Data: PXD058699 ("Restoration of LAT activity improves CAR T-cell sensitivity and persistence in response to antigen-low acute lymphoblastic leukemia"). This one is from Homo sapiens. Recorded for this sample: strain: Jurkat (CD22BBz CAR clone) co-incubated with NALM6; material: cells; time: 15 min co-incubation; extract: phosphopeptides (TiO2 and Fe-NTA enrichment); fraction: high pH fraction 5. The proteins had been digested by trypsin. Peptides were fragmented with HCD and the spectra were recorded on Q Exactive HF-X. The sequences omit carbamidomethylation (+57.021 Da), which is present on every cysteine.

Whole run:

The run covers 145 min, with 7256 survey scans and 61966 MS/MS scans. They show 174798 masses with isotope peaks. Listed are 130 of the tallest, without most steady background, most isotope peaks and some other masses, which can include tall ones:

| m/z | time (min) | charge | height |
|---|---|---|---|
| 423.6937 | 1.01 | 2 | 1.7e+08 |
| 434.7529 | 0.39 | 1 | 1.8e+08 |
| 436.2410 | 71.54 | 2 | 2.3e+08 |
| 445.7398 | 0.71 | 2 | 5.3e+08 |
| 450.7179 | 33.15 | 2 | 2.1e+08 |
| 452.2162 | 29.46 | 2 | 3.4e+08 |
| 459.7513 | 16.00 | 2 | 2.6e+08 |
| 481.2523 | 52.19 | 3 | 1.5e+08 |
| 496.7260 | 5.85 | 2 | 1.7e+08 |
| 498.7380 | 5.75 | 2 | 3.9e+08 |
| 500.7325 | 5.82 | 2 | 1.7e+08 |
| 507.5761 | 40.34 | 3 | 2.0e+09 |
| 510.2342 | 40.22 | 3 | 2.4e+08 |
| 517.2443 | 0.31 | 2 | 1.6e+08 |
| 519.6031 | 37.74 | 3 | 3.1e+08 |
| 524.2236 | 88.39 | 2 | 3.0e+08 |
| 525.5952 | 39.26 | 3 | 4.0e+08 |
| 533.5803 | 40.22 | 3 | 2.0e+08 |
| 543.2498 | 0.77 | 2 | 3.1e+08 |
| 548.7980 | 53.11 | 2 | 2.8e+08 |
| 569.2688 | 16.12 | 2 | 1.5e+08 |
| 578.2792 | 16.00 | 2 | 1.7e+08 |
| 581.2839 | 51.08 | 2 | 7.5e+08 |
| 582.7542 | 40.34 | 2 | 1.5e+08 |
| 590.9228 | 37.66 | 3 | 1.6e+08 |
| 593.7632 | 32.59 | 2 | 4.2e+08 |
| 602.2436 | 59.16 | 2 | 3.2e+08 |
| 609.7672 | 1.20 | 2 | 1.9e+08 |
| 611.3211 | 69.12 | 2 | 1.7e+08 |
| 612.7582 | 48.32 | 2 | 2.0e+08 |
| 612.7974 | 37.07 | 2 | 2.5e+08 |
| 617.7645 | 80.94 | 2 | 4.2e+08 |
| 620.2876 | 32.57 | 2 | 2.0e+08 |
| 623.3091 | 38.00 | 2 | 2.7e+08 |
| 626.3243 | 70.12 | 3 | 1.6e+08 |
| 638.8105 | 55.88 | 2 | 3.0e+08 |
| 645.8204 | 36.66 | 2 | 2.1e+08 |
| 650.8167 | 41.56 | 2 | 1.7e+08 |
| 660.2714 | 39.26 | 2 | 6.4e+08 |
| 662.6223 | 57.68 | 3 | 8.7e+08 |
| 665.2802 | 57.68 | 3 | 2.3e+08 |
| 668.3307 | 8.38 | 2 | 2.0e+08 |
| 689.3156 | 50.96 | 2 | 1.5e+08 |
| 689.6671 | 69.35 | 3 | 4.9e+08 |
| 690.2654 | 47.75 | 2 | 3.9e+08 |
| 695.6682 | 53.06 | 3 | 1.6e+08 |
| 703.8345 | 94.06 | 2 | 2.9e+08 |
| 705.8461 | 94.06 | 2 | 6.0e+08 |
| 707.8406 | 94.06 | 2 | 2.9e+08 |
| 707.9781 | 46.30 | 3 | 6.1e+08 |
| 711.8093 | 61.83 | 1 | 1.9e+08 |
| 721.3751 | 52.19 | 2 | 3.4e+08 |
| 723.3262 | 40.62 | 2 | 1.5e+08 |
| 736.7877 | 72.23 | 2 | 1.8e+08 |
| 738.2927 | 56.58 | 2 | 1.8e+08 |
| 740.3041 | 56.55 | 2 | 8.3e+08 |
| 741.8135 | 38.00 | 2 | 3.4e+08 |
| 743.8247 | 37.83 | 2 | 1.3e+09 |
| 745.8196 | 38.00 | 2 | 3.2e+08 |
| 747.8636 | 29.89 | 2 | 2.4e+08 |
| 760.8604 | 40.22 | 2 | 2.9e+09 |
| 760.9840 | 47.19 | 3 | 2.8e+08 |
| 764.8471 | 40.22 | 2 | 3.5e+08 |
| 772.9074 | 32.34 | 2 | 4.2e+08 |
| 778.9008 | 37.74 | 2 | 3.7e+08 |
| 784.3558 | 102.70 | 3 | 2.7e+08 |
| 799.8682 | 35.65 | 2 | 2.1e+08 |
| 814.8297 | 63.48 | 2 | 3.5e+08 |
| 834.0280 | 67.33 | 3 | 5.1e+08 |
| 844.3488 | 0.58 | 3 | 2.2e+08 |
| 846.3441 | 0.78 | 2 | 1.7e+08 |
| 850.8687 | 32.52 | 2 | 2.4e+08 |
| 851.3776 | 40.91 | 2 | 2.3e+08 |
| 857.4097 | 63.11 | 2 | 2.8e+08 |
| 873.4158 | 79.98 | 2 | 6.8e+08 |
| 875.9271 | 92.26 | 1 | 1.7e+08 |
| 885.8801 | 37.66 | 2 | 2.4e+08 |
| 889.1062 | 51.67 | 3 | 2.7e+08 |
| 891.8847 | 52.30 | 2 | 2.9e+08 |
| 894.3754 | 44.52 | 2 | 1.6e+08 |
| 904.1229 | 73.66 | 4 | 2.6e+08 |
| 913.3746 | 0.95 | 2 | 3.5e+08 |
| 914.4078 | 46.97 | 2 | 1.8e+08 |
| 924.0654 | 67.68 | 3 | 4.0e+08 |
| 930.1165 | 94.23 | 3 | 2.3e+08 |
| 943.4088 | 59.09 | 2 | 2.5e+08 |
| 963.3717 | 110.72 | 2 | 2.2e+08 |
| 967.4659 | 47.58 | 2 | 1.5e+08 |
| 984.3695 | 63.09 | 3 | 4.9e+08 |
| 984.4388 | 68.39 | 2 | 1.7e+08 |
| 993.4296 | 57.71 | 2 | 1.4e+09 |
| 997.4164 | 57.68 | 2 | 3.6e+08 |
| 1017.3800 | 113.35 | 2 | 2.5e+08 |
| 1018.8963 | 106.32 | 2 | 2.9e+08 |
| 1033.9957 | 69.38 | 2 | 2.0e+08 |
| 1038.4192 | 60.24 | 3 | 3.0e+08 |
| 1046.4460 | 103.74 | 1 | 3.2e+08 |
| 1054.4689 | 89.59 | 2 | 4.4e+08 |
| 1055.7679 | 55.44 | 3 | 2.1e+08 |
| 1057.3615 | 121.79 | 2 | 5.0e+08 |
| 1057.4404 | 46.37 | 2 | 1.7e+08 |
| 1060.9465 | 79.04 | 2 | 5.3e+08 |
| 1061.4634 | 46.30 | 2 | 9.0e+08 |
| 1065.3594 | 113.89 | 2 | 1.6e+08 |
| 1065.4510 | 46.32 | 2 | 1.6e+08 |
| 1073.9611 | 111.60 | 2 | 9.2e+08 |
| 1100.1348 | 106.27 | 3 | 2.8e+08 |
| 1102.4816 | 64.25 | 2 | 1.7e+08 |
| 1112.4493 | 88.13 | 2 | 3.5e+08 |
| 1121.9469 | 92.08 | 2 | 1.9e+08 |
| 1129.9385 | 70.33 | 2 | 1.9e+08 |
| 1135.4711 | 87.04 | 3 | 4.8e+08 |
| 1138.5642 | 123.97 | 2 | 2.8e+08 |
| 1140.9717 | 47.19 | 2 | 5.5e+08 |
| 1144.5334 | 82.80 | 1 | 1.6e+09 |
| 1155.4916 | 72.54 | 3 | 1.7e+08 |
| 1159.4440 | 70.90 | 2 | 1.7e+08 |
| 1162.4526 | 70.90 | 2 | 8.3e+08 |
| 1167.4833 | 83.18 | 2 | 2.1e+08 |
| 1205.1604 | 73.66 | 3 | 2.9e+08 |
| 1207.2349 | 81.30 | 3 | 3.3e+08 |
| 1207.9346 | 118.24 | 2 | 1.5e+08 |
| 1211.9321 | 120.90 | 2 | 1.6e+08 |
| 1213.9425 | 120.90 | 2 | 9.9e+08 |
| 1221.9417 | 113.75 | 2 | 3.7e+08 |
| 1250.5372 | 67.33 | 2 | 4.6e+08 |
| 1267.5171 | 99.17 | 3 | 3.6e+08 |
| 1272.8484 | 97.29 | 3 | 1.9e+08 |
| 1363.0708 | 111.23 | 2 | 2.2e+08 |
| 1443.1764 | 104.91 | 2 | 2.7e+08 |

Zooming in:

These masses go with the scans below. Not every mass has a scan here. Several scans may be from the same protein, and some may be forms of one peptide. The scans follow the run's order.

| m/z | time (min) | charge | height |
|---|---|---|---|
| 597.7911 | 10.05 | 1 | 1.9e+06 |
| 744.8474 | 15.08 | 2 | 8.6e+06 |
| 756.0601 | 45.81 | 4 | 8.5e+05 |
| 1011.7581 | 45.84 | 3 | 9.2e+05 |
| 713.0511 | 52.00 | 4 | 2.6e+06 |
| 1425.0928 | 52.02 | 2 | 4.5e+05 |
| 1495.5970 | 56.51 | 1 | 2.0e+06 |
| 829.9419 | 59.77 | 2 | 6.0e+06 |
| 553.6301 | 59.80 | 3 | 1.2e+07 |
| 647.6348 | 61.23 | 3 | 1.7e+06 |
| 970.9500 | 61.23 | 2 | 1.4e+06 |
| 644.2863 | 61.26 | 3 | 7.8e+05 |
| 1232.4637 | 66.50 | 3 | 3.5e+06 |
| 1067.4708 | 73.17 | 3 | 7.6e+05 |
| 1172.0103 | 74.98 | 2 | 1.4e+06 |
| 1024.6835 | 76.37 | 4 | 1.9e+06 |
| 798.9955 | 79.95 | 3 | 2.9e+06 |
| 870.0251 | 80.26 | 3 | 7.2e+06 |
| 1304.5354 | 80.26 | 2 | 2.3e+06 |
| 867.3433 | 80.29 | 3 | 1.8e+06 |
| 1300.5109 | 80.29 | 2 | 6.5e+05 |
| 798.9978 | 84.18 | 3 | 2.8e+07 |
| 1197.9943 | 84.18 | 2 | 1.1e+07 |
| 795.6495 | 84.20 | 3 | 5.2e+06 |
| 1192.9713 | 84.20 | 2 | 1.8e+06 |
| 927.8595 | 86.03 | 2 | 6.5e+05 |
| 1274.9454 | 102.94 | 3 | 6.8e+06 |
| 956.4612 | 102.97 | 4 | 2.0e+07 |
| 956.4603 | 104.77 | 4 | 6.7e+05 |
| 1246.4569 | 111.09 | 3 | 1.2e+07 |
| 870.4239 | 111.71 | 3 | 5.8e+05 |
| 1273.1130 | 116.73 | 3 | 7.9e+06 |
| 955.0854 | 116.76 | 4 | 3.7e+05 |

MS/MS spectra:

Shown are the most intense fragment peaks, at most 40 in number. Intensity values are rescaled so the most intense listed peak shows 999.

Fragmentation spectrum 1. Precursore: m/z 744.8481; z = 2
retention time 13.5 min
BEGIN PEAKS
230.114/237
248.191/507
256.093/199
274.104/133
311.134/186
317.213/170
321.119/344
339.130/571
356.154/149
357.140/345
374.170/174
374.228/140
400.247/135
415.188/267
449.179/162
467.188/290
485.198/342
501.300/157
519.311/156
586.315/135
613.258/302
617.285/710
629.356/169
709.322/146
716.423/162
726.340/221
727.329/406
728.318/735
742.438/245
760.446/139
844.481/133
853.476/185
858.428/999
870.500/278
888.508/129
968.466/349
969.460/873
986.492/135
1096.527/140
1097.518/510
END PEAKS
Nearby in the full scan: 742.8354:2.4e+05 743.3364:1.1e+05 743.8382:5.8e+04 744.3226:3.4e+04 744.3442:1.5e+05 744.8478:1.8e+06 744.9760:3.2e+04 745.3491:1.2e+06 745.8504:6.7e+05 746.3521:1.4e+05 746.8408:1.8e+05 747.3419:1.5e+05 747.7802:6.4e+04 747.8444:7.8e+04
Ions assigned: 230.114 internal TQ, 248.191 y2, 256.093 b3-H2O, 274.104 b3, 317.213 y3-H3PO4, 357.140 b4-H2O, 374.170 internal GSTQ, 415.188 y3, 485.198 b5-H2O, 519.311 y5-H3PO4, 613.258 b6-H2O, 617.285 y5, 726.340 b7-H2O, 727.329 b7-NH3, 728.318 y6-NH3, 760.446 y7-H3PO4, 858.428 y7, 888.508 y8-H3PO4, 969.460 y8-NH3, 986.492 y8, 1096.527 y9-H2O, 1097.518 y9-NH3
Best match: EGSTQQLQTTS[Phospho]PK[Label:2H(4)] 0.99
Source protein: RNA-binding protein 26 (RBM26, Q5T8P6)

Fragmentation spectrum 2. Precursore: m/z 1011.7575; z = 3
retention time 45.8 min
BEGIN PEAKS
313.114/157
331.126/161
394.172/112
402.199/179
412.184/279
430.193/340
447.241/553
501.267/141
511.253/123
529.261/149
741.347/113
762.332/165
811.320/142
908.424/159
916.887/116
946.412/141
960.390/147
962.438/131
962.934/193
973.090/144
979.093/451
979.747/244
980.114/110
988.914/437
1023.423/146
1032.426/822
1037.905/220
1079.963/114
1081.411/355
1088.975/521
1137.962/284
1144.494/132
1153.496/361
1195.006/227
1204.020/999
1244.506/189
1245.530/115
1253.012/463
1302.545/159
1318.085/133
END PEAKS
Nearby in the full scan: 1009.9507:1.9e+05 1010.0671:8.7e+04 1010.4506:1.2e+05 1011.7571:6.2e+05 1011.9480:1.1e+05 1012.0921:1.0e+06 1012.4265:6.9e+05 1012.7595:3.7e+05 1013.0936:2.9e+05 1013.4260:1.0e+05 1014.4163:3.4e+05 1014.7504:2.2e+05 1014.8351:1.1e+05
Ions assigned: 331.126 internal GGSE, 402.199 a5, 412.184 b5-H2O, 430.193 b5, 447.241 y3, 501.267 a6, 511.253 b6-H2O, 529.261 b6, 741.347 b8-H2O, 762.332 y12-H3PO4 2+, 811.320 y12 2+, 908.424 y7-H2O, 916.887 y15-H3PO4 2+, 960.390 y16-H3PO4 2+, 979.093 parent-H3PO4 3+, 988.914 y17-H3PO4 2+, 1032.426 y18-H3PO4 2+, 1037.905 y17 2+, 1081.411 y18 2+, 1088.975 y19-H3PO4 2+, 1137.962 y19 2+, 1153.496 y20-H3PO4 2+, 1204.020 y21-H3PO4 2+, 1244.506 y21-NH3 2+, 1253.012 y21 2+, 1302.545 y22 2+, 1318.085 y23-H3PO4 2+
Best match: VGGSEVTELSGSGHDS[Phospho]SYYDDR[Label:13C(6)]SDHER[Label:13C(6)] 0.30; else VGGSEVTELSGSGHDSSYYDDR[Label:13C(6)]S[Phospho]DHER[Label:13C(6)] 0.30; else VGGSEVTELSGSGHDSS[Phospho]YYDDR[Label:13C(6)]SDHER[Label:13C(6)] 0.25
Positional isomers that this scan does not fully resolve.
Source protein: Bromodomain-containing protein 9 (BRD9, Q9H8M2)

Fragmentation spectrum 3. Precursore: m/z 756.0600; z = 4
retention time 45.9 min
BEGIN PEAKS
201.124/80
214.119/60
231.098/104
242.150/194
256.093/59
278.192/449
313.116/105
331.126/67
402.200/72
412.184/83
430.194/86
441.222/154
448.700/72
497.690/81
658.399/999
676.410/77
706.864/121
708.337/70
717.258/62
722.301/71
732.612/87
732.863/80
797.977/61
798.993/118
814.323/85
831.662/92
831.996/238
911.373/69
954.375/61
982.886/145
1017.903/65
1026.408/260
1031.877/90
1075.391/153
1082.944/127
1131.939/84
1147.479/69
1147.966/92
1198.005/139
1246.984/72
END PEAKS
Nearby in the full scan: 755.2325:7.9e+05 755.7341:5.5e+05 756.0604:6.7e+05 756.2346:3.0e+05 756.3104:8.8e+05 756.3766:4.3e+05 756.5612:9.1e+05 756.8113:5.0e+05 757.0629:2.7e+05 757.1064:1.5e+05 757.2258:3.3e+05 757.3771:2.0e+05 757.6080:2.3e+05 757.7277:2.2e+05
Ions assigned: 214.119 b3, 331.126 internal GGSE, 402.200 a5, 412.184 b5-H2O, 430.194 b5, 441.222 y3, 448.700 y7-H3PO4 2+, 497.690 y7 2+, 717.258 y18 3+, 797.977 y20 3+, 831.662 y21 3+, 831.996 y21 3+ 13C, 954.375 y16-H3PO4 2+, 982.886 y17-H3PO4 2+, 1026.408 y18-H3PO4 2+, 1031.877 y17 2+, 1075.391 y18 2+, 1082.944 y19-H3PO4 2+, 1131.939 y19 2+, 1147.479 y20-H3PO4 2+, 1198.005 y21-H3PO4 2+, 1246.984 y21 2+
Best match: VGGSEVTELSGSGHDSSYYDDRS[Phospho]DHER 0.75; else VGGSEVTELSGS[Phospho]GHDSSYYDDRSDHER 0.05
Positional isomers that this scan does not fully resolve.
Source protein: Bromodomain-containing protein 9 (BRD9, Q9H8M2), if the peptide is right

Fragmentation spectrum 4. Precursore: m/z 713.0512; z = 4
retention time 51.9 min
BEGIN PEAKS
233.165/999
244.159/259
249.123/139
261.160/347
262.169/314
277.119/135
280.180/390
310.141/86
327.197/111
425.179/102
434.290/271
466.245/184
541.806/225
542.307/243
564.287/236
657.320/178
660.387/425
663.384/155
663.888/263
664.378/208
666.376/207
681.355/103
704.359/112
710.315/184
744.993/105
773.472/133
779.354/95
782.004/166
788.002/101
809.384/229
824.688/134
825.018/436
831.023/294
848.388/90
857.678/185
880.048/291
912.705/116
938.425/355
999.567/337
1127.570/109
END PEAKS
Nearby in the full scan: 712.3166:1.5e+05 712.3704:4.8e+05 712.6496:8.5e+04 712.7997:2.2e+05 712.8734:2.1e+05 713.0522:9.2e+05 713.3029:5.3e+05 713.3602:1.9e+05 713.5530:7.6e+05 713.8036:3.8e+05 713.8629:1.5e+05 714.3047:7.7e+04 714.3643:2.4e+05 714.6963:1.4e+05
Ions assigned: 233.165 a2, 249.123 internal FE-CO, 261.160 b2, 262.169 y2-H2O, 277.119 internal FE, 280.180 y2, 466.245 y4, 564.287 y10 2+, 657.320 y12 2+, 710.315 y6, 779.354 y14 2+, 809.384 y7, 912.705 y23 3+, 938.425 y8, 1127.570 y10
Best match: LFEES[Phospho]DDK[Label:2H(4)]EDEDADGK[Label:2H(4)]EVEDADEK[Label:2H(4)] 0.90
Source protein: 17S U2 SnRNP complex component HTATSF1 (HTATSF1, O43719)

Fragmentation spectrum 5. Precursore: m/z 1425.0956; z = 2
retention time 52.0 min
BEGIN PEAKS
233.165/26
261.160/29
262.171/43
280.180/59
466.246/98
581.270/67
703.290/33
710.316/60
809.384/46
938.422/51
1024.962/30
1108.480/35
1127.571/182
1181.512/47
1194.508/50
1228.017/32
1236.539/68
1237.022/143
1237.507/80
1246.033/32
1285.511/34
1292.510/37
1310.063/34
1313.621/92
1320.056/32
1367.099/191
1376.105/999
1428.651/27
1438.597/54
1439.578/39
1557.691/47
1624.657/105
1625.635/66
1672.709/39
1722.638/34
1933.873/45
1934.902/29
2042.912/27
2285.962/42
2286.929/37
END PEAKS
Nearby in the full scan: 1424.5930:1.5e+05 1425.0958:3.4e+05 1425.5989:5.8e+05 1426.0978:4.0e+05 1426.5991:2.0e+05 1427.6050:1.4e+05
The same neutral mass as scan 4, in a different charge state and at about the same time. The peaks in common include that scan's b2, y2, y4, y6, y7, y8 and y10.
Ions assigned: 233.165 a2, 261.160 b2, 262.171 y2-H2O, 280.180 y2, 466.246 y4, 581.270 y5, 703.290 b6-H3PO4, 710.316 y6, 809.384 y7, 938.422 y8, 1024.962 y18 2+, 1127.571 y10, 1181.512 y21-H3PO4 2+, 1194.508 b10-H3PO4, 1228.017 b21 2+, 1236.539 b22-H3PO4 2+, 1246.033 y22-H3PO4 2+, 1285.511 b22 2+, 1292.510 b10, 1313.621 y12, 1376.105 parent-H3PO4 2+, 1428.651 y13, 1438.597 b12-H3PO4, 1557.691 y14, 1624.657 b14-H3PO4, 1672.709 y15, 1722.638 b14, 1933.873 y17, 2285.962 b20-H3PO4
Best match: LFEES[Phospho]DDK[Label:2H(4)]EDEDADGK[Label:2H(4)]EVEDADEK[Label:2H(4)] 0.99
Source protein: 17S U2 SnRNP complex component HTATSF1 (HTATSF1, O43719)

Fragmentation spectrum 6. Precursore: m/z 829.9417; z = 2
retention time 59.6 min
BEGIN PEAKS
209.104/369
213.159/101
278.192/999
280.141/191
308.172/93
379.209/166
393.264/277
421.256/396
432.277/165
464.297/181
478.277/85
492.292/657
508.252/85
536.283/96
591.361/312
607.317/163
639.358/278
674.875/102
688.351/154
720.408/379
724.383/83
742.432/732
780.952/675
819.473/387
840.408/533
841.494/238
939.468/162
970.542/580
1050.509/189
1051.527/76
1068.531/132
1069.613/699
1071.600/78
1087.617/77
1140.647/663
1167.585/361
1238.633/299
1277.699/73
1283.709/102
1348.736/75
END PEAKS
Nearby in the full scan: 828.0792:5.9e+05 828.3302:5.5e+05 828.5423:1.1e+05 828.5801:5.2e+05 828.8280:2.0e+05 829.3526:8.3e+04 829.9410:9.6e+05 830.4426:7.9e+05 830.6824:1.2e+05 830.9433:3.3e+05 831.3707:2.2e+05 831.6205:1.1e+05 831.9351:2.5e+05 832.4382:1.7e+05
Ions assigned: 209.104 internal AH, 213.159 b2, 278.192 y2, 280.141 internal AHA, 308.172 internal VAH, 379.209 internal VAHA, 393.264 a4, 421.256 b4, 464.297 a5, 492.292 b5, 591.361 b6, 639.358 y12-H3PO4 2+, 674.875 y13-H3PO4 2+, 688.351 y12 2+, 720.408 b7, 742.432 y7-H3PO4, 780.952 parent-H3PO4 2+, 819.473 b8, 840.408 y7, 841.494 y8-H3PO4, 939.468 y8, 970.542 y9-H3PO4, 1050.509 y9-H2O, 1069.613 y10-H3PO4, 1140.647 y11-H3PO4, 1167.585 y10, 1238.633 y11, 1277.699 y12-H3PO4, 1283.709 b13-H3PO4, 1348.736 y13-H3PO4
Best match: IVAHAVEVPAVQS[Phospho]PR[Label:13C(6)] 0.99
Source protein: Sororin (CDCA5, Q96FF9)

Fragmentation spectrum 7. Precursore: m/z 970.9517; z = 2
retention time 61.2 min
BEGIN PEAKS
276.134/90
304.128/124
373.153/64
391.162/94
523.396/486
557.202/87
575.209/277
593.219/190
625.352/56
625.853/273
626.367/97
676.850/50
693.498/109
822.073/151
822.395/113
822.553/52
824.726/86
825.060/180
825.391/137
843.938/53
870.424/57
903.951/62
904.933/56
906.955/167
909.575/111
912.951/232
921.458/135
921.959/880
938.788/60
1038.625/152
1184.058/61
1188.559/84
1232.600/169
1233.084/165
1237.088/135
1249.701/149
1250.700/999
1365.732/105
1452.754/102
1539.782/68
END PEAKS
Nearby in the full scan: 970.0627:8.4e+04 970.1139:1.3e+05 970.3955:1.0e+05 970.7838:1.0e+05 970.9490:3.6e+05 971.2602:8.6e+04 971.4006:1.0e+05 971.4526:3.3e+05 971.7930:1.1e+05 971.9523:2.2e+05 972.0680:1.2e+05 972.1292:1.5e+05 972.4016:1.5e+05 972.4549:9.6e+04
Ions assigned: 304.128 b3-H3PO4, 391.162 b4-H3PO4, 523.396 y4, 593.219 b6-H3PO4, 625.853 y11 2+, 693.498 y6, 822.553 y7, 843.938 y15 2+, 909.575 y8, 921.959 parent-H3PO4 2+, 1038.625 y9, 1250.700 y11, 1365.732 y12, 1452.754 y13, 1539.782 y14
Best match: S[Phospho]SFSSDPDESEGIPLK[Label:2H(4)]R[Label:13C(6)] 0.50; else SS[Phospho]FSSDPDESEGIPLK[Label:2H(4)]R[Label:13C(6)] 0.45
Positional isomers that this scan does not fully resolve.
Source protein: Isoform Short of Proliferation marker protein Ki-67 (MKI67, P46013-2)

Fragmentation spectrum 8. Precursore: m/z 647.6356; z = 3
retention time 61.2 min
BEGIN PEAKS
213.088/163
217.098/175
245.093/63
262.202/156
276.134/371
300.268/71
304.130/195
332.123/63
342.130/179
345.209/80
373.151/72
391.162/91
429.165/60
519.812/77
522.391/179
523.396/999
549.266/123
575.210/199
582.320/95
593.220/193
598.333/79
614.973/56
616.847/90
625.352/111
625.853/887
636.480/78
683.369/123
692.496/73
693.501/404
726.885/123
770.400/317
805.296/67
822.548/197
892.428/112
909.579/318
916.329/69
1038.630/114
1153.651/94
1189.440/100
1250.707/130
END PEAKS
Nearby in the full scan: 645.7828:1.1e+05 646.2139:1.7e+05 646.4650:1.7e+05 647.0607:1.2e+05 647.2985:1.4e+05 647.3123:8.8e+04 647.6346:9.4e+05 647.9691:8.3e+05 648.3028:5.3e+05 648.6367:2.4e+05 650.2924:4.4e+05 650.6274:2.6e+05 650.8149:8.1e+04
Ions assigned: 213.088 internal DP, 262.202 y4 2+, 304.130 b3-H3PO4, 342.130 internal PDE, 391.162 b4-H3PO4, 429.165 internal PDES, 519.812 y9 2+, 523.396 y4, 593.220 b6-H3PO4, 614.973 parent-H3PO4 3+, 616.847 y11-H2O 2+, 625.853 y11 2+, 636.480 y5, 683.369 y12 2+, 693.501 y6, 726.885 y13 2+, 770.400 y14 2+, 805.296 b8-H3PO4, 822.548 y7, 909.579 y8, 1038.630 y9, 1153.651 y10, 1250.707 y11
Best match: S[Phospho]SFSSDPDESEGIPLK[Label:2H(4)]R[Label:13C(6)] 0.50; else SS[Phospho]FSSDPDESEGIPLK[Label:2H(4)]R[Label:13C(6)] 0.45
Positional isomers that this scan does not fully resolve.
Source protein: Isoform Short of Proliferation marker protein Ki-67 (MKI67, P46013-2)

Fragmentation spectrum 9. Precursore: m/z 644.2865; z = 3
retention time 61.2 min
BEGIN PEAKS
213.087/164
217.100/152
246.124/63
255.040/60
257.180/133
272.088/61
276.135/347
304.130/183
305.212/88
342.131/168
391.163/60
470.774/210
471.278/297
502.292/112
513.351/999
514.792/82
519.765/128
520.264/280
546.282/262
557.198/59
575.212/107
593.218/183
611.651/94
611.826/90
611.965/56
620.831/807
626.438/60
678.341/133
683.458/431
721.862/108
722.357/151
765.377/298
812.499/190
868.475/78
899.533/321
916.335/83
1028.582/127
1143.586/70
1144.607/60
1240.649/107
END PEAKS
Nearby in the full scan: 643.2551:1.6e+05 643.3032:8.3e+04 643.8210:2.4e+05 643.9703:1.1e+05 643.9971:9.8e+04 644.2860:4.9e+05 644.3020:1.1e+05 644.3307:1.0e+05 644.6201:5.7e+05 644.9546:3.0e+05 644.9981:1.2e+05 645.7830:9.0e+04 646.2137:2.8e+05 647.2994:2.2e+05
Ions assigned: 213.087 internal DP, 255.040 b2, 257.180 y4 2+, 304.130 b3-H3PO4, 305.212 y5-NH3 2+, 342.131 internal PDE, 391.163 b4-H3PO4, 513.351 y4, 514.792 y9 2+, 593.218 b6-H3PO4, 611.826 y11-H2O 2+, 620.831 y11 2+, 626.438 y5, 678.341 y12 2+, 683.458 y6, 721.862 y13 2+, 722.357 y13 2+ 13C, 765.377 y14 2+, 812.499 y7, 899.533 y8, 1028.582 y9, 1240.649 y11
Best match: SS[Phospho]FSSDPDESEGIPLKR 0.55; else S[Phospho]SFSSDPDESEGIPLKR 0.45
Positional isomers that this scan does not fully resolve.
Source protein: Isoform Short of Proliferation marker protein Ki-67 (MKI67, P46013-2)

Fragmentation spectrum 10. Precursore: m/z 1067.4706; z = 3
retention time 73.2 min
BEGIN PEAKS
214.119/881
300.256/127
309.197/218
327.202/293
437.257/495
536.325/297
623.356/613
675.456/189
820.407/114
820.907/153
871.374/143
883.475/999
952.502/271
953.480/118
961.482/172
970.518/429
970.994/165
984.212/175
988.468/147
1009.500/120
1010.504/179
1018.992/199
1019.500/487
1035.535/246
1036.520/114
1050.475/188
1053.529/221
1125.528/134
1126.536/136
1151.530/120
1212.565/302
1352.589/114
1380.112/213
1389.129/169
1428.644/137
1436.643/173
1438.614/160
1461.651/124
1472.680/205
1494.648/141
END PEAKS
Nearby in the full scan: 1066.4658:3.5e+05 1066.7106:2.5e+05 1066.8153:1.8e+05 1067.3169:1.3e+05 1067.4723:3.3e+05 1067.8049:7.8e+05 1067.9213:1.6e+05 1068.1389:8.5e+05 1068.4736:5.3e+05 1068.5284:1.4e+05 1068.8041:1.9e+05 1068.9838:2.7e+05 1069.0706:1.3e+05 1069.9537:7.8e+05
Ions assigned: 214.119 b2, 309.197 y2, 327.202 b3, 437.257 y3, 536.325 y4, 623.356 y5, 883.475 y7, 952.502 y8-H3PO4, 1010.504 b9, 1050.475 y8, 1053.529 y9-H3PO4, 1125.528 b10, 1126.536 b10 13C, 1151.530 y9, 1212.565 b11, 1352.589 y11, 1461.651 b27-H3PO4 2+, 1472.680 b13
Best match: NVISCVTVHDSPYSDSSSNTS[Phospho]PYSVQQR[Label:13C(6)] 0.90; else NVISCVTVHDSPYSDSSS[Phospho]NTSPYSVQQR[Label:13C(6)] 0.05
Positional isomers that this scan does not fully resolve.
Source protein: Homeodomain-interacting protein kinase 2 (HIPK2, Q9H2X6)

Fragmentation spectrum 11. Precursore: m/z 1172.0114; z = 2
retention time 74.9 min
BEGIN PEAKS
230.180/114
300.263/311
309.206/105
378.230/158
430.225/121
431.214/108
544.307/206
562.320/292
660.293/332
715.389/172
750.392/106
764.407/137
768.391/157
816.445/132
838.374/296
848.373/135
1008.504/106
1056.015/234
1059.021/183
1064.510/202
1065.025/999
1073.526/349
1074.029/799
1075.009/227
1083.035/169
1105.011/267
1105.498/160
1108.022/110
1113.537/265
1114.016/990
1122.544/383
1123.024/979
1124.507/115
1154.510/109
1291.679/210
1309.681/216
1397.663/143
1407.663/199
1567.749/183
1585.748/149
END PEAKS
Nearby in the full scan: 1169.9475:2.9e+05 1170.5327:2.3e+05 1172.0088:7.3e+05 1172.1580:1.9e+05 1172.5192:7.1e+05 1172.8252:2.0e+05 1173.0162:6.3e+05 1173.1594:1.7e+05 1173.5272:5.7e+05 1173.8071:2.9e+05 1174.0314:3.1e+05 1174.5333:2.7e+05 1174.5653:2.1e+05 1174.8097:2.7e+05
Ions assigned: 309.206 y3, 378.230 y4-H3PO4, 562.320 y6-H3PO4, 660.293 y6, 750.392 y8-H3PO4, 838.374 b7-H3PO4, 848.373 y8, 1105.498 y19-H2O 2+, 1123.024 parent-H3PO4 2+, 1124.507 y10, 1309.681 y13-H3PO4, 1397.663 b12-H3PO4, 1407.663 y13, 1585.748 b14-H3PO4
Best match: DTCYS[Phospho]PK[Label:2H(4)]PSVYLSTPSS[Phospho]ASK[Label:2H(4)] 0.40; else DT[Phospho]CYSPK[Label:2H(4)]PSVYLSTPSS[Phospho]ASK[Label:2H(4)] 0.25; else DTCYS[Phospho]PK[Label:2H(4)]PSVYLSTPS[Phospho]SASK[Label:2H(4)] 0.05
Positional isomers that this scan does not fully resolve.
Source protein: CD2-associated protein (CD2AP, Q9Y5K6), if the peptide is right

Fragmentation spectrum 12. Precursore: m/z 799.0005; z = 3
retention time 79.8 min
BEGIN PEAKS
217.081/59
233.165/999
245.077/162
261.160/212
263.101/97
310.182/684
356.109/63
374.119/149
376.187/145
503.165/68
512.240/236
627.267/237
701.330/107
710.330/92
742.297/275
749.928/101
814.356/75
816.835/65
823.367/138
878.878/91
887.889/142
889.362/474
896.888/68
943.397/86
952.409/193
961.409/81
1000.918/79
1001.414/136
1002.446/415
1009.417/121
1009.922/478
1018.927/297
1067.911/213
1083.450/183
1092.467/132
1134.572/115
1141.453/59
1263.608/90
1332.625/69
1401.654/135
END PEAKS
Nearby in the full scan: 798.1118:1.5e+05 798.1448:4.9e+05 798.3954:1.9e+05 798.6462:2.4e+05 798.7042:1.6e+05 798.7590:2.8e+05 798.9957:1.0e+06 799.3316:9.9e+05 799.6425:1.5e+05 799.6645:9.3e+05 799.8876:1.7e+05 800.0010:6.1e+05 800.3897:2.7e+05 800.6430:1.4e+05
Ions assigned: 217.081 internal DE-CO, 233.165 a2, 245.077 internal DE, 261.160 b2, 263.101 internal FD, 310.182 y2, 356.109 internal DEE-H2O, 374.119 internal DEE, 376.187 b3, 503.165 internal DEEE, 512.240 y4, 627.267 y5, 710.330 y12-H3PO4 2+, 742.297 y6, 816.835 y13 2+, 889.362 y7, 896.888 y15-H3PO4 2+, 961.409 y16-H3PO4 2+, 1002.446 y8, 1018.927 y17-H3PO4 2+, 1067.911 y17 2+, 1092.467 y18-H3PO4 2+, 1134.572 y9, 1141.453 y18 2+, 1263.608 y10, 1332.625 y11-H3PO4
Best match: LFDEEEDSS[Phospho]EK[Label:2H(4)]LFDDSDER[Label:13C(6)] 0.70; else LFDEEEDS[Phospho]SEK[Label:2H(4)]LFDDSDER[Label:13C(6)] 0.30
Positional isomers that this scan does not fully resolve.
Source protein: 17S U2 SnRNP complex component HTATSF1 (HTATSF1, O43719)

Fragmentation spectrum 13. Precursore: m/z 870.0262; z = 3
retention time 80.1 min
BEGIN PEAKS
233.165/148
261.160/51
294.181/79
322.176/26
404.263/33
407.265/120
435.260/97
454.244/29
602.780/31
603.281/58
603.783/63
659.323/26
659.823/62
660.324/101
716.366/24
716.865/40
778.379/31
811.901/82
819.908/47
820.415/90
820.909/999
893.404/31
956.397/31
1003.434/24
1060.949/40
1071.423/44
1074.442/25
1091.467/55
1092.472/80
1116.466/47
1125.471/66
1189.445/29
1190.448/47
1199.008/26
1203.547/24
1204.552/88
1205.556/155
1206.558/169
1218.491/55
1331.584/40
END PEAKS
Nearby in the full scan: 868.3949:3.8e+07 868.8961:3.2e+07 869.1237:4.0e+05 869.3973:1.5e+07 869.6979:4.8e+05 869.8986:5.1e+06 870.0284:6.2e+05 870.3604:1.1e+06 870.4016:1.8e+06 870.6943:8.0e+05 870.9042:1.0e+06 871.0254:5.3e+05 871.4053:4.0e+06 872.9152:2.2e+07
Ions assigned: 233.165 a2, 261.160 b2, 454.244 y4, 956.397 y8, 1003.434 y17-H3PO4 2+, 1060.949 y18-H3PO4 2+, 1071.423 y9, 1125.471 y19-H3PO4 2+, 1199.008 y20-H3PO4 2+, 1218.491 y10, 1331.584 y11
Best match: LFEDDDS[Phospho]NEK[Label:2H(4)]LFDEEEDSSEK[Label:2H(4)] 0.90
Source protein: 17S U2 SnRNP complex component HTATSF1 (HTATSF1, O43719)

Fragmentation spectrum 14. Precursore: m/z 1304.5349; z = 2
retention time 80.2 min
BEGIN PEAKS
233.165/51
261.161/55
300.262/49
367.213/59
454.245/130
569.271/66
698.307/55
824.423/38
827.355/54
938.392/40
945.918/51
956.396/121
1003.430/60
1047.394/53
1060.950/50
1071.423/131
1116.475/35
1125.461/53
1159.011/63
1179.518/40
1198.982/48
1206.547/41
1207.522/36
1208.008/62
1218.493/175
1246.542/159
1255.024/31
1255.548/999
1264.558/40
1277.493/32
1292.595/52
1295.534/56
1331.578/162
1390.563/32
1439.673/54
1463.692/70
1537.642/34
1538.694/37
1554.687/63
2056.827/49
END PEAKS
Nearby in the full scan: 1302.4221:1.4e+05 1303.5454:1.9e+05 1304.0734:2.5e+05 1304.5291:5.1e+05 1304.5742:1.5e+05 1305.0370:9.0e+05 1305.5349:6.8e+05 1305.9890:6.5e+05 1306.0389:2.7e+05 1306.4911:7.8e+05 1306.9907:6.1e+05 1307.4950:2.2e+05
The same neutral mass as scan 13, in a different charge state and at about the same time. Shared peaks include scan 13's b2, y4, y8, y9, y10 and y11.
Ions assigned: 233.165 a2, 261.161 b2, 367.213 y3, 454.245 y4, 569.271 y5, 698.307 y6, 827.355 y7, 938.392 y8-H2O, 945.918 y16-H3PO4 2+, 956.396 y8, 1003.430 y17-H3PO4 2+, 1047.394 b9-H3PO4, 1060.950 y18-H3PO4 2+, 1071.423 y9, 1125.461 y19-H3PO4 2+, 1179.518 b10-H3PO4, 1198.982 y20-H3PO4 2+, 1218.493 y10, 1255.548 parent-H3PO4 2+, 1277.493 b10, 1292.595 b11-H3PO4, 1295.534 parent-H2O 2+, 1331.578 y11, 1390.563 b11, 1439.673 b12-H3PO4, 1463.692 y12, 1537.642 b12, 1554.687 b13-H3PO4, 2056.827 b17-H3PO4
Best match: LFEDDDS[Phospho]NEK[Label:2H(4)]LFDEEEDSSEK[Label:2H(4)] 0.99
Source protein: 17S U2 SnRNP complex component HTATSF1 (HTATSF1, O43719)

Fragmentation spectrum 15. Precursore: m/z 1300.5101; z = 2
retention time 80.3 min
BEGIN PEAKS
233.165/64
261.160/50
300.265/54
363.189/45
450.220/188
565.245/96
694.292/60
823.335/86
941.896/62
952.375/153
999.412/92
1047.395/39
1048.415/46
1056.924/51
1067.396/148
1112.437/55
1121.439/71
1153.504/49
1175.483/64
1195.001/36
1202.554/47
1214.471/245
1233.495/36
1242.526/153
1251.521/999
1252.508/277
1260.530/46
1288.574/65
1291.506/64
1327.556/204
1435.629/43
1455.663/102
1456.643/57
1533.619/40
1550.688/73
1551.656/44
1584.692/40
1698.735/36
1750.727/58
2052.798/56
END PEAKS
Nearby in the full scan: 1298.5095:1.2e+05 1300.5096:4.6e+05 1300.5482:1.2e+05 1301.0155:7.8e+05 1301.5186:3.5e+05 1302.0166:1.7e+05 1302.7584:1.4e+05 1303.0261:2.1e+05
Ions assigned: 233.165 a2, 261.160 b2, 363.189 y3, 450.220 y4, 565.245 y5, 694.292 y6, 823.335 y7, 941.896 y16-H3PO4 2+, 952.375 y8, 999.412 y17-H3PO4 2+, 1047.395 b9-H3PO4, 1056.924 y18-H3PO4 2+, 1067.396 y9, 1121.439 y19-H3PO4 2+, 1175.483 b10-H3PO4, 1214.471 y10, 1251.521 parent-H3PO4 2+, 1288.574 b11-H3PO4, 1291.506 parent-H2O 2+, 1327.556 y11, 1435.629 b12-H3PO4, 1455.663 y12, 1533.619 b12, 1584.692 y13, 1698.735 y14
Best match: LFEDDDS[Phospho]NEKLFDEEEDSSEK 0.99
Source protein: 17S U2 SnRNP complex component HTATSF1 (HTATSF1, O43719)

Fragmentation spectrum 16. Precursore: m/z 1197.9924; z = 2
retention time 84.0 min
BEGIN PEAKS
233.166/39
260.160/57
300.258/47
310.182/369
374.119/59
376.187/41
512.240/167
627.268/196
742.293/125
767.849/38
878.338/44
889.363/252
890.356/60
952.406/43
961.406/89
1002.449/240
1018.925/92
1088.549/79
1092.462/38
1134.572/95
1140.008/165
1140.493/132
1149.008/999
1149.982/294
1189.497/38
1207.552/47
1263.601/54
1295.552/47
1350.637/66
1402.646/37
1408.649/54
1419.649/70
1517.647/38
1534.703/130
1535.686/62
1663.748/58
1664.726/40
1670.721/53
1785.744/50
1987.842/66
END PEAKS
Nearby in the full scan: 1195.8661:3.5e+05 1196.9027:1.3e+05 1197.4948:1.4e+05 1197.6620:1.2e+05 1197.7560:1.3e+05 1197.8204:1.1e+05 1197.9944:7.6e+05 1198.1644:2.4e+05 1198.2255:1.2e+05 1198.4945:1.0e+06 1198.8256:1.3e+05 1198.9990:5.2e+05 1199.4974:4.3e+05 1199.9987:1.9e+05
Ions assigned: 233.166 a2, 310.182 y2, 374.119 internal DEE, 376.187 b3, 512.240 y4, 627.268 y5, 742.293 y6, 767.849 y13-H3PO4 2+, 878.338 b7, 889.363 y7, 961.406 y16-H3PO4 2+, 1002.449 y8, 1018.925 y17-H3PO4 2+, 1092.462 y18-H3PO4 2+, 1134.572 y9, 1149.008 parent-H3PO4 2+, 1263.601 y10, 1295.552 b11-H3PO4, 1350.637 y11, 1408.649 b12-H3PO4, 1419.649 y12-H3PO4, 1517.647 y12, 1534.703 y13-H3PO4, 1663.748 y14-H3PO4, 1670.721 b14-H3PO4, 1785.744 b15-H3PO4, 1987.842 b17-H3PO4
Best match: LFDEEEDS[Phospho]SEK[Label:2H(4)]LFDDSDER[Label:13C(6)] 0.95
Source protein: 17S U2 SnRNP complex component HTATSF1 (HTATSF1, O43719)

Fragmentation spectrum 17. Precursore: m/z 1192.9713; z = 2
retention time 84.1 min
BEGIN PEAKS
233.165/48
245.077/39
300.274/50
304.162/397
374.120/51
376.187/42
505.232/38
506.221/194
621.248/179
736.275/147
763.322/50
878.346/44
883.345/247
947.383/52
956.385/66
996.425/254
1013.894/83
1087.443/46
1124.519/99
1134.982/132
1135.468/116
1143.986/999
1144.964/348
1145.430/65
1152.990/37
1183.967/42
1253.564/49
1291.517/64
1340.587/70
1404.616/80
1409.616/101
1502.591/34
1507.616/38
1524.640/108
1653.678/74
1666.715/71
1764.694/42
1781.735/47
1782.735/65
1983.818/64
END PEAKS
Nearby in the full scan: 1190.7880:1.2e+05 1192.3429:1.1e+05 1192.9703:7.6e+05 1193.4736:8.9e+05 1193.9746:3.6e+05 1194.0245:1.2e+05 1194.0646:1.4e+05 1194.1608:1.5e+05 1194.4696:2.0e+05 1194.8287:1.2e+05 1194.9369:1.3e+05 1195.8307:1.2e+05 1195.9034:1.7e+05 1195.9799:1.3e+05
Compared with scan 16, the neutral mass is about 10.04 Da lighter. Shared peaks include that scan's b3 and b7. Shifted by that mass: scan 16's y9 to 1124.519, y10 to 1253.564, y11 to 1340.587, y12 to 1507.616.
Ions assigned: 233.165 a2, 245.077 internal DE, 304.162 y2, 374.120 internal DEE, 376.187 b3, 505.232 b4, 506.221 y4, 621.248 y5, 736.275 y6, 763.322 b6, 878.346 b7, 883.345 y7, 956.385 y16-H3PO4 2+, 996.425 y8, 1013.894 y17-H3PO4 2+, 1087.443 y18-H3PO4 2+, 1124.519 y9, 1143.986 parent-H3PO4 2+, 1183.967 parent-H2O 2+, 1253.564 y10, 1291.517 b11-H3PO4, 1340.587 y11, 1404.616 b12-H3PO4, 1409.616 y12-H3PO4, 1502.591 b12, 1507.616 y12, 1524.640 y13-H3PO4, 1653.678 y14-H3PO4, 1666.715 b14-H3PO4, 1764.694 b14, 1781.735 b15-H3PO4, 1782.735 y15-H3PO4, 1983.818 b17-H3PO4
Best match: LFDEEEDS[Phospho]SEKLFDDSDER 0.90; else LFDEEEDSS[Phospho]EKLFDDSDER 0.10
Positional isomers that this scan does not fully resolve.
Source protein: 17S U2 SnRNP complex component HTATSF1 (HTATSF1, O43719)

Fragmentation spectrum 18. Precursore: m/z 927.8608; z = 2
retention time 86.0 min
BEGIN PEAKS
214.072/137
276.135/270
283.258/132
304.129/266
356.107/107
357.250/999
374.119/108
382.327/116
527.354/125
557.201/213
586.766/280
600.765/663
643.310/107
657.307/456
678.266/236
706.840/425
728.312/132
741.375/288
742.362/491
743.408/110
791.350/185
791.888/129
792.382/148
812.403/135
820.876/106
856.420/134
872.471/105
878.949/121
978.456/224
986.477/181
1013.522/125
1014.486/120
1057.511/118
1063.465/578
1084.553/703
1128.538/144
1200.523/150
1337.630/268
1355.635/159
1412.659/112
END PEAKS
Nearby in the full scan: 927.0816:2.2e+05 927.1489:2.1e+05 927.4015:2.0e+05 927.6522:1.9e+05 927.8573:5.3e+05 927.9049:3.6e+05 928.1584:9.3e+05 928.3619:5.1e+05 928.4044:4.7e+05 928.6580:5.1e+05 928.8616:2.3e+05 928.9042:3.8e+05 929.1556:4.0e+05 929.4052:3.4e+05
Ions assigned: 304.129 b3-H3PO4, 357.250 y3, 374.119 a3, 527.354 y5, 872.471 y8, 1084.553 y10, 1355.635 y13-H3PO4
Best match: S[Phospho]SFSS[Phospho]DPDESEGIPLK 0.40; else S[Phospho]SFS[Phospho]SDPDESEGIPLK 0.30; else SS[Phospho]FSS[Phospho]DPDESEGIPLK 0.10; else SS[Phospho]FS[Phospho]SDPDESEGIPLK 0.10
Positional isomers that this scan does not fully resolve.
Source protein: Isoform Short of Proliferation marker protein Ki-67 (MKI67, P46013-2)

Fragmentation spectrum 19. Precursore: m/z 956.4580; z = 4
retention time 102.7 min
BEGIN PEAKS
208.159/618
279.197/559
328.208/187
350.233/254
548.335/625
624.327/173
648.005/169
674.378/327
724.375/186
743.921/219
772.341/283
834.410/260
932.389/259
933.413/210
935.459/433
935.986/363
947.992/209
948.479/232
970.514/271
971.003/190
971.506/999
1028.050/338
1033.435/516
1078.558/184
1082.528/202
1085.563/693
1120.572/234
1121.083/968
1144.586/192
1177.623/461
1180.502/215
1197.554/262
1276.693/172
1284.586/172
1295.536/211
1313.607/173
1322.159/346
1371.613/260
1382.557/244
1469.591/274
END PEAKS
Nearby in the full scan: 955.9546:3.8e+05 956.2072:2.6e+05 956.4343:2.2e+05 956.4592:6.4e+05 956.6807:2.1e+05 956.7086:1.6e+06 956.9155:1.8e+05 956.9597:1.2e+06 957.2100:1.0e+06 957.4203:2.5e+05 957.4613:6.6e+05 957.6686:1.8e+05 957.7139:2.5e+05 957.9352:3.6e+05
Ions assigned: 208.159 y2, 279.197 y3, 350.233 y4, 548.335 y6, 624.327 b19 3+, 648.005 b20 3+, 674.378 y8-H3PO4, 743.921 b15 2+, 834.410 y9-H3PO4, 932.389 y9, 935.459 y10-H3PO4, 935.986 b19 2+, 970.514 b10, 971.506 b20 2+, 1028.050 b21 2+, 1033.435 y10, 1082.528 y11-H3PO4, 1085.563 b22 2+, 1121.083 b23 2+, 1144.586 b12, 1177.623 b24 2+, 1180.502 y11, 1197.554 y12-H3PO4, 1276.693 b13, 1284.586 y13-H3PO4, 1295.536 y12, 1322.159 b27 2+, 1371.613 y14-H3PO4, 1382.557 y13, 1469.591 y14
Best match: K[Label:2H(4)]EGITGPPADSSK[Label:2H(4)]PIGPDDAIDALSSDFTCGS[Phospho]PTAAGK[Label:2H(4)] 0.99
Source protein: Calpastatin (CAST, P20810)

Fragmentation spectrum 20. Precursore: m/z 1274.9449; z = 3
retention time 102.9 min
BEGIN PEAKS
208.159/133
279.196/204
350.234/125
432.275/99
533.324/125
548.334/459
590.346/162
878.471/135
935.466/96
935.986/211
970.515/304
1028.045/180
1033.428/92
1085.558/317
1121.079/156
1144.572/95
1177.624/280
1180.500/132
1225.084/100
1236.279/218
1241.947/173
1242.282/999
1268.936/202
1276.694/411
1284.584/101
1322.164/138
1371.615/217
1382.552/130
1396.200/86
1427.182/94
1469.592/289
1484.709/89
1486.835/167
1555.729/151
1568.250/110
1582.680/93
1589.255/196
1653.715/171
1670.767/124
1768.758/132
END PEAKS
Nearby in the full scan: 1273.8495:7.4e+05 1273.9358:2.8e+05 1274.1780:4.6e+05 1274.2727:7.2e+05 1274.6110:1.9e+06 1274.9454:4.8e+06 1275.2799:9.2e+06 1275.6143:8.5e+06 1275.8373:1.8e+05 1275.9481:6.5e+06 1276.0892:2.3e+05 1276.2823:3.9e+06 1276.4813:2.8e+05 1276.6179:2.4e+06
The same neutral mass as scan 19, in a different charge state and at about the same time. Recurring here: scan 19's y2, y3, y4, y6, y10, y11, y13 and y14.
Ions assigned: 208.159 y2, 279.196 y3, 350.234 y4, 432.275 b4, 533.324 b5, 548.334 y6, 590.346 b6, 878.471 b18 2+, 935.986 b19 2+, 970.515 b10, 1028.045 b21 2+, 1033.428 y10, 1085.558 b22 2+, 1121.079 b23 2+, 1144.572 b12, 1177.624 b24 2+, 1180.500 y11, 1225.084 y25-H3PO4 2+, 1242.282 parent-H3PO4 3+, 1268.936 parent-H2O 3+, 1276.694 b13, 1284.584 y13-H3PO4, 1322.164 b27 2+, 1371.615 y14-H3PO4, 1382.552 y13, 1469.592 y14, 1484.709 y15-H3PO4, 1486.835 b15, 1555.729 y16-H3PO4, 1568.250 y32-H3PO4 2+, 1582.680 y15, 1589.255 b32-H3PO4 2+, 1653.715 y16, 1670.767 y17-H3PO4
Best match: K[Label:2H(4)]EGITGPPADSSK[Label:2H(4)]PIGPDDAIDALSSDFTCGS[Phospho]PTAAGK[Label:2H(4)] 0.95
Source protein: Calpastatin (CAST, P20810)

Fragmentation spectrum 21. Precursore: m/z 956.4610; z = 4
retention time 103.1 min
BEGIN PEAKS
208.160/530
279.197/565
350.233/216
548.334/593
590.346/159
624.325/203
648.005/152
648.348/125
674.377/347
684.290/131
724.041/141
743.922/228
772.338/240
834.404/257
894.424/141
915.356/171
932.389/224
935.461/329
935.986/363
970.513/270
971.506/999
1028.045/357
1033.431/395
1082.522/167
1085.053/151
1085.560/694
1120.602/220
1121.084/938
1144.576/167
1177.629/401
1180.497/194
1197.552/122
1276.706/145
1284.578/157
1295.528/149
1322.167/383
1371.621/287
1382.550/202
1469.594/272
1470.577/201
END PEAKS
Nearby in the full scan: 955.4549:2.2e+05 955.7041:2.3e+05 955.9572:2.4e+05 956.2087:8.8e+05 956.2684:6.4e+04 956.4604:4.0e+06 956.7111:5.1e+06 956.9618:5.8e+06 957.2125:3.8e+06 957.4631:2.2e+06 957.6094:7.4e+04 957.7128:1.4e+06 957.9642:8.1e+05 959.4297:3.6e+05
The same neutral mass as scan 20, at another charge and at about the same time. Recurring here: that scan's y2, y3, y4, y6, y10, y11, y13 and y14.
Ions assigned: 208.160 y2, 279.197 y3, 350.233 y4, 548.334 y6, 590.346 b6, 624.325 b19 3+, 648.005 b20 3+, 674.377 y8-H3PO4, 724.041 b22 3+, 743.922 b15 2+, 834.404 y9-H3PO4, 915.356 y9-NH3, 932.389 y9, 935.461 y10-H3PO4, 935.986 b19 2+, 970.513 b10, 971.506 b20 2+, 1028.045 b21 2+, 1033.431 y10, 1082.522 y11-H3PO4, 1085.560 b22 2+, 1121.084 b23 2+, 1144.576 b12, 1177.629 b24 2+, 1180.497 y11, 1197.552 y12-H3PO4, 1276.706 b13, 1284.578 y13-H3PO4, 1295.528 y12, 1322.167 b27 2+, 1371.621 y14-H3PO4, 1382.550 y13, 1469.594 y14
Best match: K[Label:2H(4)]EGITGPPADSSK[Label:2H(4)]PIGPDDAIDALSSDFTCGS[Phospho]PTAAGK[Label:2H(4)] 0.99
Source protein: Calpastatin (CAST, P20810)

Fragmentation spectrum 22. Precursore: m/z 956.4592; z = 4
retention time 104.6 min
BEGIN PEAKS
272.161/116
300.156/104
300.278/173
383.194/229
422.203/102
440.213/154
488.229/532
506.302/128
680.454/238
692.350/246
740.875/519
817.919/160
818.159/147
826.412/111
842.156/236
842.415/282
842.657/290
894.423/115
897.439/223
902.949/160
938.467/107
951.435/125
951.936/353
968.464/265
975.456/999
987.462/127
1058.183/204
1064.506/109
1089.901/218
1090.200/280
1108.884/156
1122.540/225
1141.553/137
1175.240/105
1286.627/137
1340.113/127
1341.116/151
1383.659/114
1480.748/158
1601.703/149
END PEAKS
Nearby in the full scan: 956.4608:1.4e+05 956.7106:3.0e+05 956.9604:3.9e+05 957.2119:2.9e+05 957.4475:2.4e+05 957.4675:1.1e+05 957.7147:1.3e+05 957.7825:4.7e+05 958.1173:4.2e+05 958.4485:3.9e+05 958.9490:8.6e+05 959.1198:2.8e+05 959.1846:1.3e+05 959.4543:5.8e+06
Ions assigned: 272.161 a3, 300.156 b3, 383.194 b4-H2O, 440.213 b5-H2O, 680.454 y7, 1064.506 y10, 1090.200 y32 3+, 1122.540 y33 3+, 1141.553 y34 3+, 1175.240 y35 3+, 1340.113 y26 2+, 1601.703 y15
Best match: EGITGPPADSSK[Label:2H(4)]PIGPDDAIDALSSDFTCGS[Phospho]PTAAGK[Label:2H(4)]K[Label:2H(4)] 0.55
Source protein: Calpastatin (CAST, P20810), if the peptide is right

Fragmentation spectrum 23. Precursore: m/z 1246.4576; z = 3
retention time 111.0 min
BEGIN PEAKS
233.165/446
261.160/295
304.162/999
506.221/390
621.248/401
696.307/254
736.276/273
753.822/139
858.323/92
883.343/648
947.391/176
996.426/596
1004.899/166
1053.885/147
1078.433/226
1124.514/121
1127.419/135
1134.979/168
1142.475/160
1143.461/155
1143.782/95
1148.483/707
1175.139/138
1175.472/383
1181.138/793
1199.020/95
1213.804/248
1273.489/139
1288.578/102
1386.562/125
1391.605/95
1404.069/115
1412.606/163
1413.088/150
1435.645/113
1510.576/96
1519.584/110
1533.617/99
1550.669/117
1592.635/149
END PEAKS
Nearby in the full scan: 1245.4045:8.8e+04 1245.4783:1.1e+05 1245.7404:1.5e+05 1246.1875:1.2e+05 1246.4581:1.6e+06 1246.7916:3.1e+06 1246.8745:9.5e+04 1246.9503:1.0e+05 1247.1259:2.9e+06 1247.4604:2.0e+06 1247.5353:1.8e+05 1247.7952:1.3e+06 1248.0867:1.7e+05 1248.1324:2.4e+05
Relative to scan 17, the neutral mass is about 1352.42 Da heavier. Recurring here: scan 17's y2, y4, y5, y6, y7, y8 and y9.
Ions assigned: 233.165 a2, 261.160 b2, 304.162 y2, 506.221 y4, 621.248 y5, 736.276 y6, 883.343 y7, 996.426 y8, 1053.885 y17-H3PO4 2+, 1124.514 y9, 1127.419 y18-H3PO4 2+, 1213.804 parent-H3PO4 3+, 1288.578 b11-H3PO4, 1435.645 b12-H3PO4, 1510.576 y24-H3PO4 2+, 1533.617 b12, 1550.669 b13-H3PO4
Best match: LFEDDDS[Phospho]NEKLFDEEEDS[Phospho]S[Phospho]EKLFDDSDER 0.75
Source protein: 17S U2 SnRNP complex component HTATSF1 (HTATSF1, O43719), if the peptide is right

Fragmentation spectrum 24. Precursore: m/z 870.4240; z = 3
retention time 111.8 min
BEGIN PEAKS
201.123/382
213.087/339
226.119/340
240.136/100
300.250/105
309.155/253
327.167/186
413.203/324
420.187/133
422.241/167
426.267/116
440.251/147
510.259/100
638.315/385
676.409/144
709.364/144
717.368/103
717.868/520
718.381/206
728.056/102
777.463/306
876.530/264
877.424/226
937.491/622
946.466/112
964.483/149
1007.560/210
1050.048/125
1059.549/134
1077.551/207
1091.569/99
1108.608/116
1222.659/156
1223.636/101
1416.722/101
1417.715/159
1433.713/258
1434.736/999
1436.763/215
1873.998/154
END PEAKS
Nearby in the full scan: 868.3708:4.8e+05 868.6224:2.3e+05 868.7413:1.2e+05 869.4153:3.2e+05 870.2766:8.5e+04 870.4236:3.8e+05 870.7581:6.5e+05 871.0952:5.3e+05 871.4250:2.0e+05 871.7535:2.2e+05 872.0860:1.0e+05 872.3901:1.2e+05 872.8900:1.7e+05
Ions assigned: 201.123 b2, 213.087 internal PD, 226.119 internal PQ, 240.136 internal PAA, 327.167 internal PAAS, 413.203 b4-H3PO4, 426.267 y3, 440.251 internal PAASL, 510.259 b5-H3PO4, 638.315 b6-H3PO4, 676.409 y5, 709.364 y12-NH3 2+, 717.868 y12 2+, 777.463 y6, 876.530 y7, 877.424 b9-H3PO4, 937.491 y17 2+, 964.483 b10-H3PO4, 1007.560 y8, 1050.048 y19 2+, 1077.551 b11-H3PO4, 1091.569 y9-NH3, 1108.608 y9, 1222.659 y10, 1416.722 y12-H2O, 1417.715 y12-NH3, 1434.736 y12, 1873.998 y17
Best match: SLET[Phospho]PQPAASLPDNTMVTHLFQK[Label:2H(4)] 0.99
Source protein: Serine/threonine-protein phosphatase 6 regulatory subunit 2 (PPP6R2, O75170)

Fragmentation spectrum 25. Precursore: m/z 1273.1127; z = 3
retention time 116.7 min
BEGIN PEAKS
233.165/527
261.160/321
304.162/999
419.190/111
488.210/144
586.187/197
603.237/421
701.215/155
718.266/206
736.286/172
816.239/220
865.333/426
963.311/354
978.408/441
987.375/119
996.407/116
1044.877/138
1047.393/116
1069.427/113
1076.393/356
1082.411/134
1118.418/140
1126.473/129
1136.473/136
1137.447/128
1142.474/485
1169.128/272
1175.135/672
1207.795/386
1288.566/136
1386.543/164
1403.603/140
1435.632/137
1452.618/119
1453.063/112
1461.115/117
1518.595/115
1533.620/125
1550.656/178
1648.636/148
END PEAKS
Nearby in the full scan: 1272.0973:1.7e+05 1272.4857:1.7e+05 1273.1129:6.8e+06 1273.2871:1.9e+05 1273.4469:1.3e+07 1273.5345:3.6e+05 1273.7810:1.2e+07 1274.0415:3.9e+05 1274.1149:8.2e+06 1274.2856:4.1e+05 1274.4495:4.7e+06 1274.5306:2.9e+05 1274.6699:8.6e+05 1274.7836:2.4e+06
Ions assigned: 233.165 a2, 261.160 b2, 304.162 y2, 419.190 y3, 488.210 y4-H3PO4, 586.187 y4, 603.237 y5-H3PO4, 701.215 y5, 718.266 y6-H3PO4, 816.239 y6, 865.333 y7-H3PO4, 963.311 y7, 978.408 y8-H3PO4, 1047.393 b9-H3PO4, 1076.393 y8, 1288.566 b11-H3PO4, 1386.543 b11, 1435.632 b12-H3PO4, 1533.620 b12, 1550.656 b13-H3PO4, 1648.636 b13
Best match: LFEDDDS[Phospho]NEKLFDEEEDS[Phospho]S[Phospho]EKLFDDS[Phospho]DER 0.70
Source protein: 17S U2 SnRNP complex component HTATSF1 (HTATSF1, O43719), if the peptide is right

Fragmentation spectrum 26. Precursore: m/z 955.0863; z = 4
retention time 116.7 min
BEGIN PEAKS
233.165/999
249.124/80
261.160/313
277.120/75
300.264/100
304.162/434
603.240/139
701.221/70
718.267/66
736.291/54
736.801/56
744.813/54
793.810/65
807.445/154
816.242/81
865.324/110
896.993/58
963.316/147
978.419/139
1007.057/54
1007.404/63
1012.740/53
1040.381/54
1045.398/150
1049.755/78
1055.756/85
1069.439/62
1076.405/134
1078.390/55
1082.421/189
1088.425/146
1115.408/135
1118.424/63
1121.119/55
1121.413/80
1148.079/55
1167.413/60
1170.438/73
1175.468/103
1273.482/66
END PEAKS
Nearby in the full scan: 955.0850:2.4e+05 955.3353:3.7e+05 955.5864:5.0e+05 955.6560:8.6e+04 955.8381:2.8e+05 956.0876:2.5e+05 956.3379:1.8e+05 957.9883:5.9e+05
Ions assigned: no ion series assigned
Best match: no peptide assigned

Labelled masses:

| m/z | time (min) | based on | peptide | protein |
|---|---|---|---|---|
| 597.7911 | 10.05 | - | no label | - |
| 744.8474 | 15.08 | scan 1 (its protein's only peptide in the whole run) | EGSTQQLQTTS[Phospho]PK[Label:2H(4)] | RBM26 (rests on one peptide) |
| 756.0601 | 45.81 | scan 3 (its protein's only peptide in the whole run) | VGGSEVTELSGSGHDSSYYDDRS[Phospho]DHER (uncertain) | BRD9, if the peptide is right (rests on one peptide) |
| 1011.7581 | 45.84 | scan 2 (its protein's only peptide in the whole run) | VGGSEVTELSGSGHDS[Phospho]SYYDDR[Label:13C(6)]SDHER[Label:13C(6)] (site uncertain) | BRD9 (rests on one peptide) |
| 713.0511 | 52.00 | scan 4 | LFEES[Phospho]DDK[Label:2H(4)]EDEDADGK[Label:2H(4)]EVEDADEK[Label:2H(4)] | HTATSF1 |
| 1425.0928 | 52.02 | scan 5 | LFEES[Phospho]DDK[Label:2H(4)]EDEDADGK[Label:2H(4)]EVEDADEK[Label:2H(4)] | HTATSF1 |
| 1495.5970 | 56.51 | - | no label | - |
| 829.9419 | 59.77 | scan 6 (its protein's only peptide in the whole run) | IVAHAVEVPAVQS[Phospho]PR[Label:13C(6)] | CDCA5 (rests on one peptide) |
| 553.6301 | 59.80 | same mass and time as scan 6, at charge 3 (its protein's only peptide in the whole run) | IVAHAVEVPAVQS[Phospho]PR[Label:13C(6)] | CDCA5 (rests on one peptide) |
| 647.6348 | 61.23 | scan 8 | S[Phospho]SFSSDPDESEGIPLK[Label:2H(4)]R[Label:13C(6)] (site uncertain) | MKI67 |
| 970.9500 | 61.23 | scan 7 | S[Phospho]SFSSDPDESEGIPLK[Label:2H(4)]R[Label:13C(6)] (site uncertain) | MKI67 |
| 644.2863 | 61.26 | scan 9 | SS[Phospho]FSSDPDESEGIPLKR (site uncertain) | MKI67 |
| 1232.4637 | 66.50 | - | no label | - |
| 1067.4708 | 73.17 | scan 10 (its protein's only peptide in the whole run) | NVISCVTVHDSPYSDSSSNTS[Phospho]PYSVQQR[Label:13C(6)] (site uncertain) | HIPK2 (rests on one peptide) |
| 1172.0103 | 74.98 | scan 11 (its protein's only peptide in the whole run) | DTCYS[Phospho]PK[Label:2H(4)]PSVYLSTPSS[Phospho]ASK[Label:2H(4)] (only a guess) | CD2AP, if the peptide is right (rests on one peptide) |
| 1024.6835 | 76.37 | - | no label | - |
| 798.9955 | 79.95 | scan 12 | LFDEEEDSS[Phospho]EK[Label:2H(4)]LFDDSDER[Label:13C(6)] (site uncertain) | HTATSF1 |
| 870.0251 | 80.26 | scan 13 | LFEDDDS[Phospho]NEK[Label:2H(4)]LFDEEEDSSEK[Label:2H(4)] | HTATSF1 |
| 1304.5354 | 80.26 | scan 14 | LFEDDDS[Phospho]NEK[Label:2H(4)]LFDEEEDSSEK[Label:2H(4)] | HTATSF1 |
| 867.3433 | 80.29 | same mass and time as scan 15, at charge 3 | LFEDDDS[Phospho]NEKLFDEEEDSSEK | HTATSF1 |
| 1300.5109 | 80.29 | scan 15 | LFEDDDS[Phospho]NEKLFDEEEDSSEK | HTATSF1 |
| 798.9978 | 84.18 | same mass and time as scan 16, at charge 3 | LFDEEEDS[Phospho]SEK[Label:2H(4)]LFDDSDER[Label:13C(6)] | HTATSF1 |
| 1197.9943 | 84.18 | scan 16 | LFDEEEDS[Phospho]SEK[Label:2H(4)]LFDDSDER[Label:13C(6)] | HTATSF1 |
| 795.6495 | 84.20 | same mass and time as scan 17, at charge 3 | LFDEEEDS[Phospho]SEKLFDDSDER (site uncertain) | HTATSF1 |
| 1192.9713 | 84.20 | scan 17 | LFDEEEDS[Phospho]SEKLFDDSDER (site uncertain) | HTATSF1 |
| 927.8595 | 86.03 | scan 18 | S[Phospho]SFSS[Phospho]DPDESEGIPLK (site uncertain) | MKI67 |
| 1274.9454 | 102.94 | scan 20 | K[Label:2H(4)]EGITGPPADSSK[Label:2H(4)]PIGPDDAIDALSSDFTCGS[Phospho]PTAAGK[Label:2H(4)] | CAST |
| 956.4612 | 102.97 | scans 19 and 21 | K[Label:2H(4)]EGITGPPADSSK[Label:2H(4)]PIGPDDAIDALSSDFTCGS[Phospho]PTAAGK[Label:2H(4)] | CAST |
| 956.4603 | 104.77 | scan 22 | EGITGPPADSSK[Label:2H(4)]PIGPDDAIDALSSDFTCGS[Phospho]PTAAGK[Label:2H(4)]K[Label:2H(4)] (uncertain) | CAST, if the peptide is right |
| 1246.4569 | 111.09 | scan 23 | LFEDDDS[Phospho]NEKLFDEEEDS[Phospho]S[Phospho]EKLFDDSDER (uncertain) | HTATSF1, if the peptide is right |
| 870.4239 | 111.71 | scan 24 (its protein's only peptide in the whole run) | SLET[Phospho]PQPAASLPDNTMVTHLFQK[Label:2H(4)] | PPP6R2 (rests on one peptide) |
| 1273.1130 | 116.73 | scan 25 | LFEDDDS[Phospho]NEKLFDEEEDS[Phospho]S[Phospho]EKLFDDS[Phospho]DER (uncertain) | HTATSF1, if the peptide is right |
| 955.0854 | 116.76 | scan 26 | no label | - |

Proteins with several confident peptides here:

- Scans 4, 5, 12, 13, 14, 15, 16 and 17: 3 peptides of 17S U2 SnRNP complex component HTATSF1 (HTATSF1, O43719). These scans cover residues 672-724 of its 755 residues. Scans 23 and 25 may belong here too.
- Scans 7, 8, 9 and 18: 2 peptides of Isoform Short of Proliferation marker protein Ki-67 (MKI67, P46013-2). These scans cover residues 127-143 of its 2896 residues.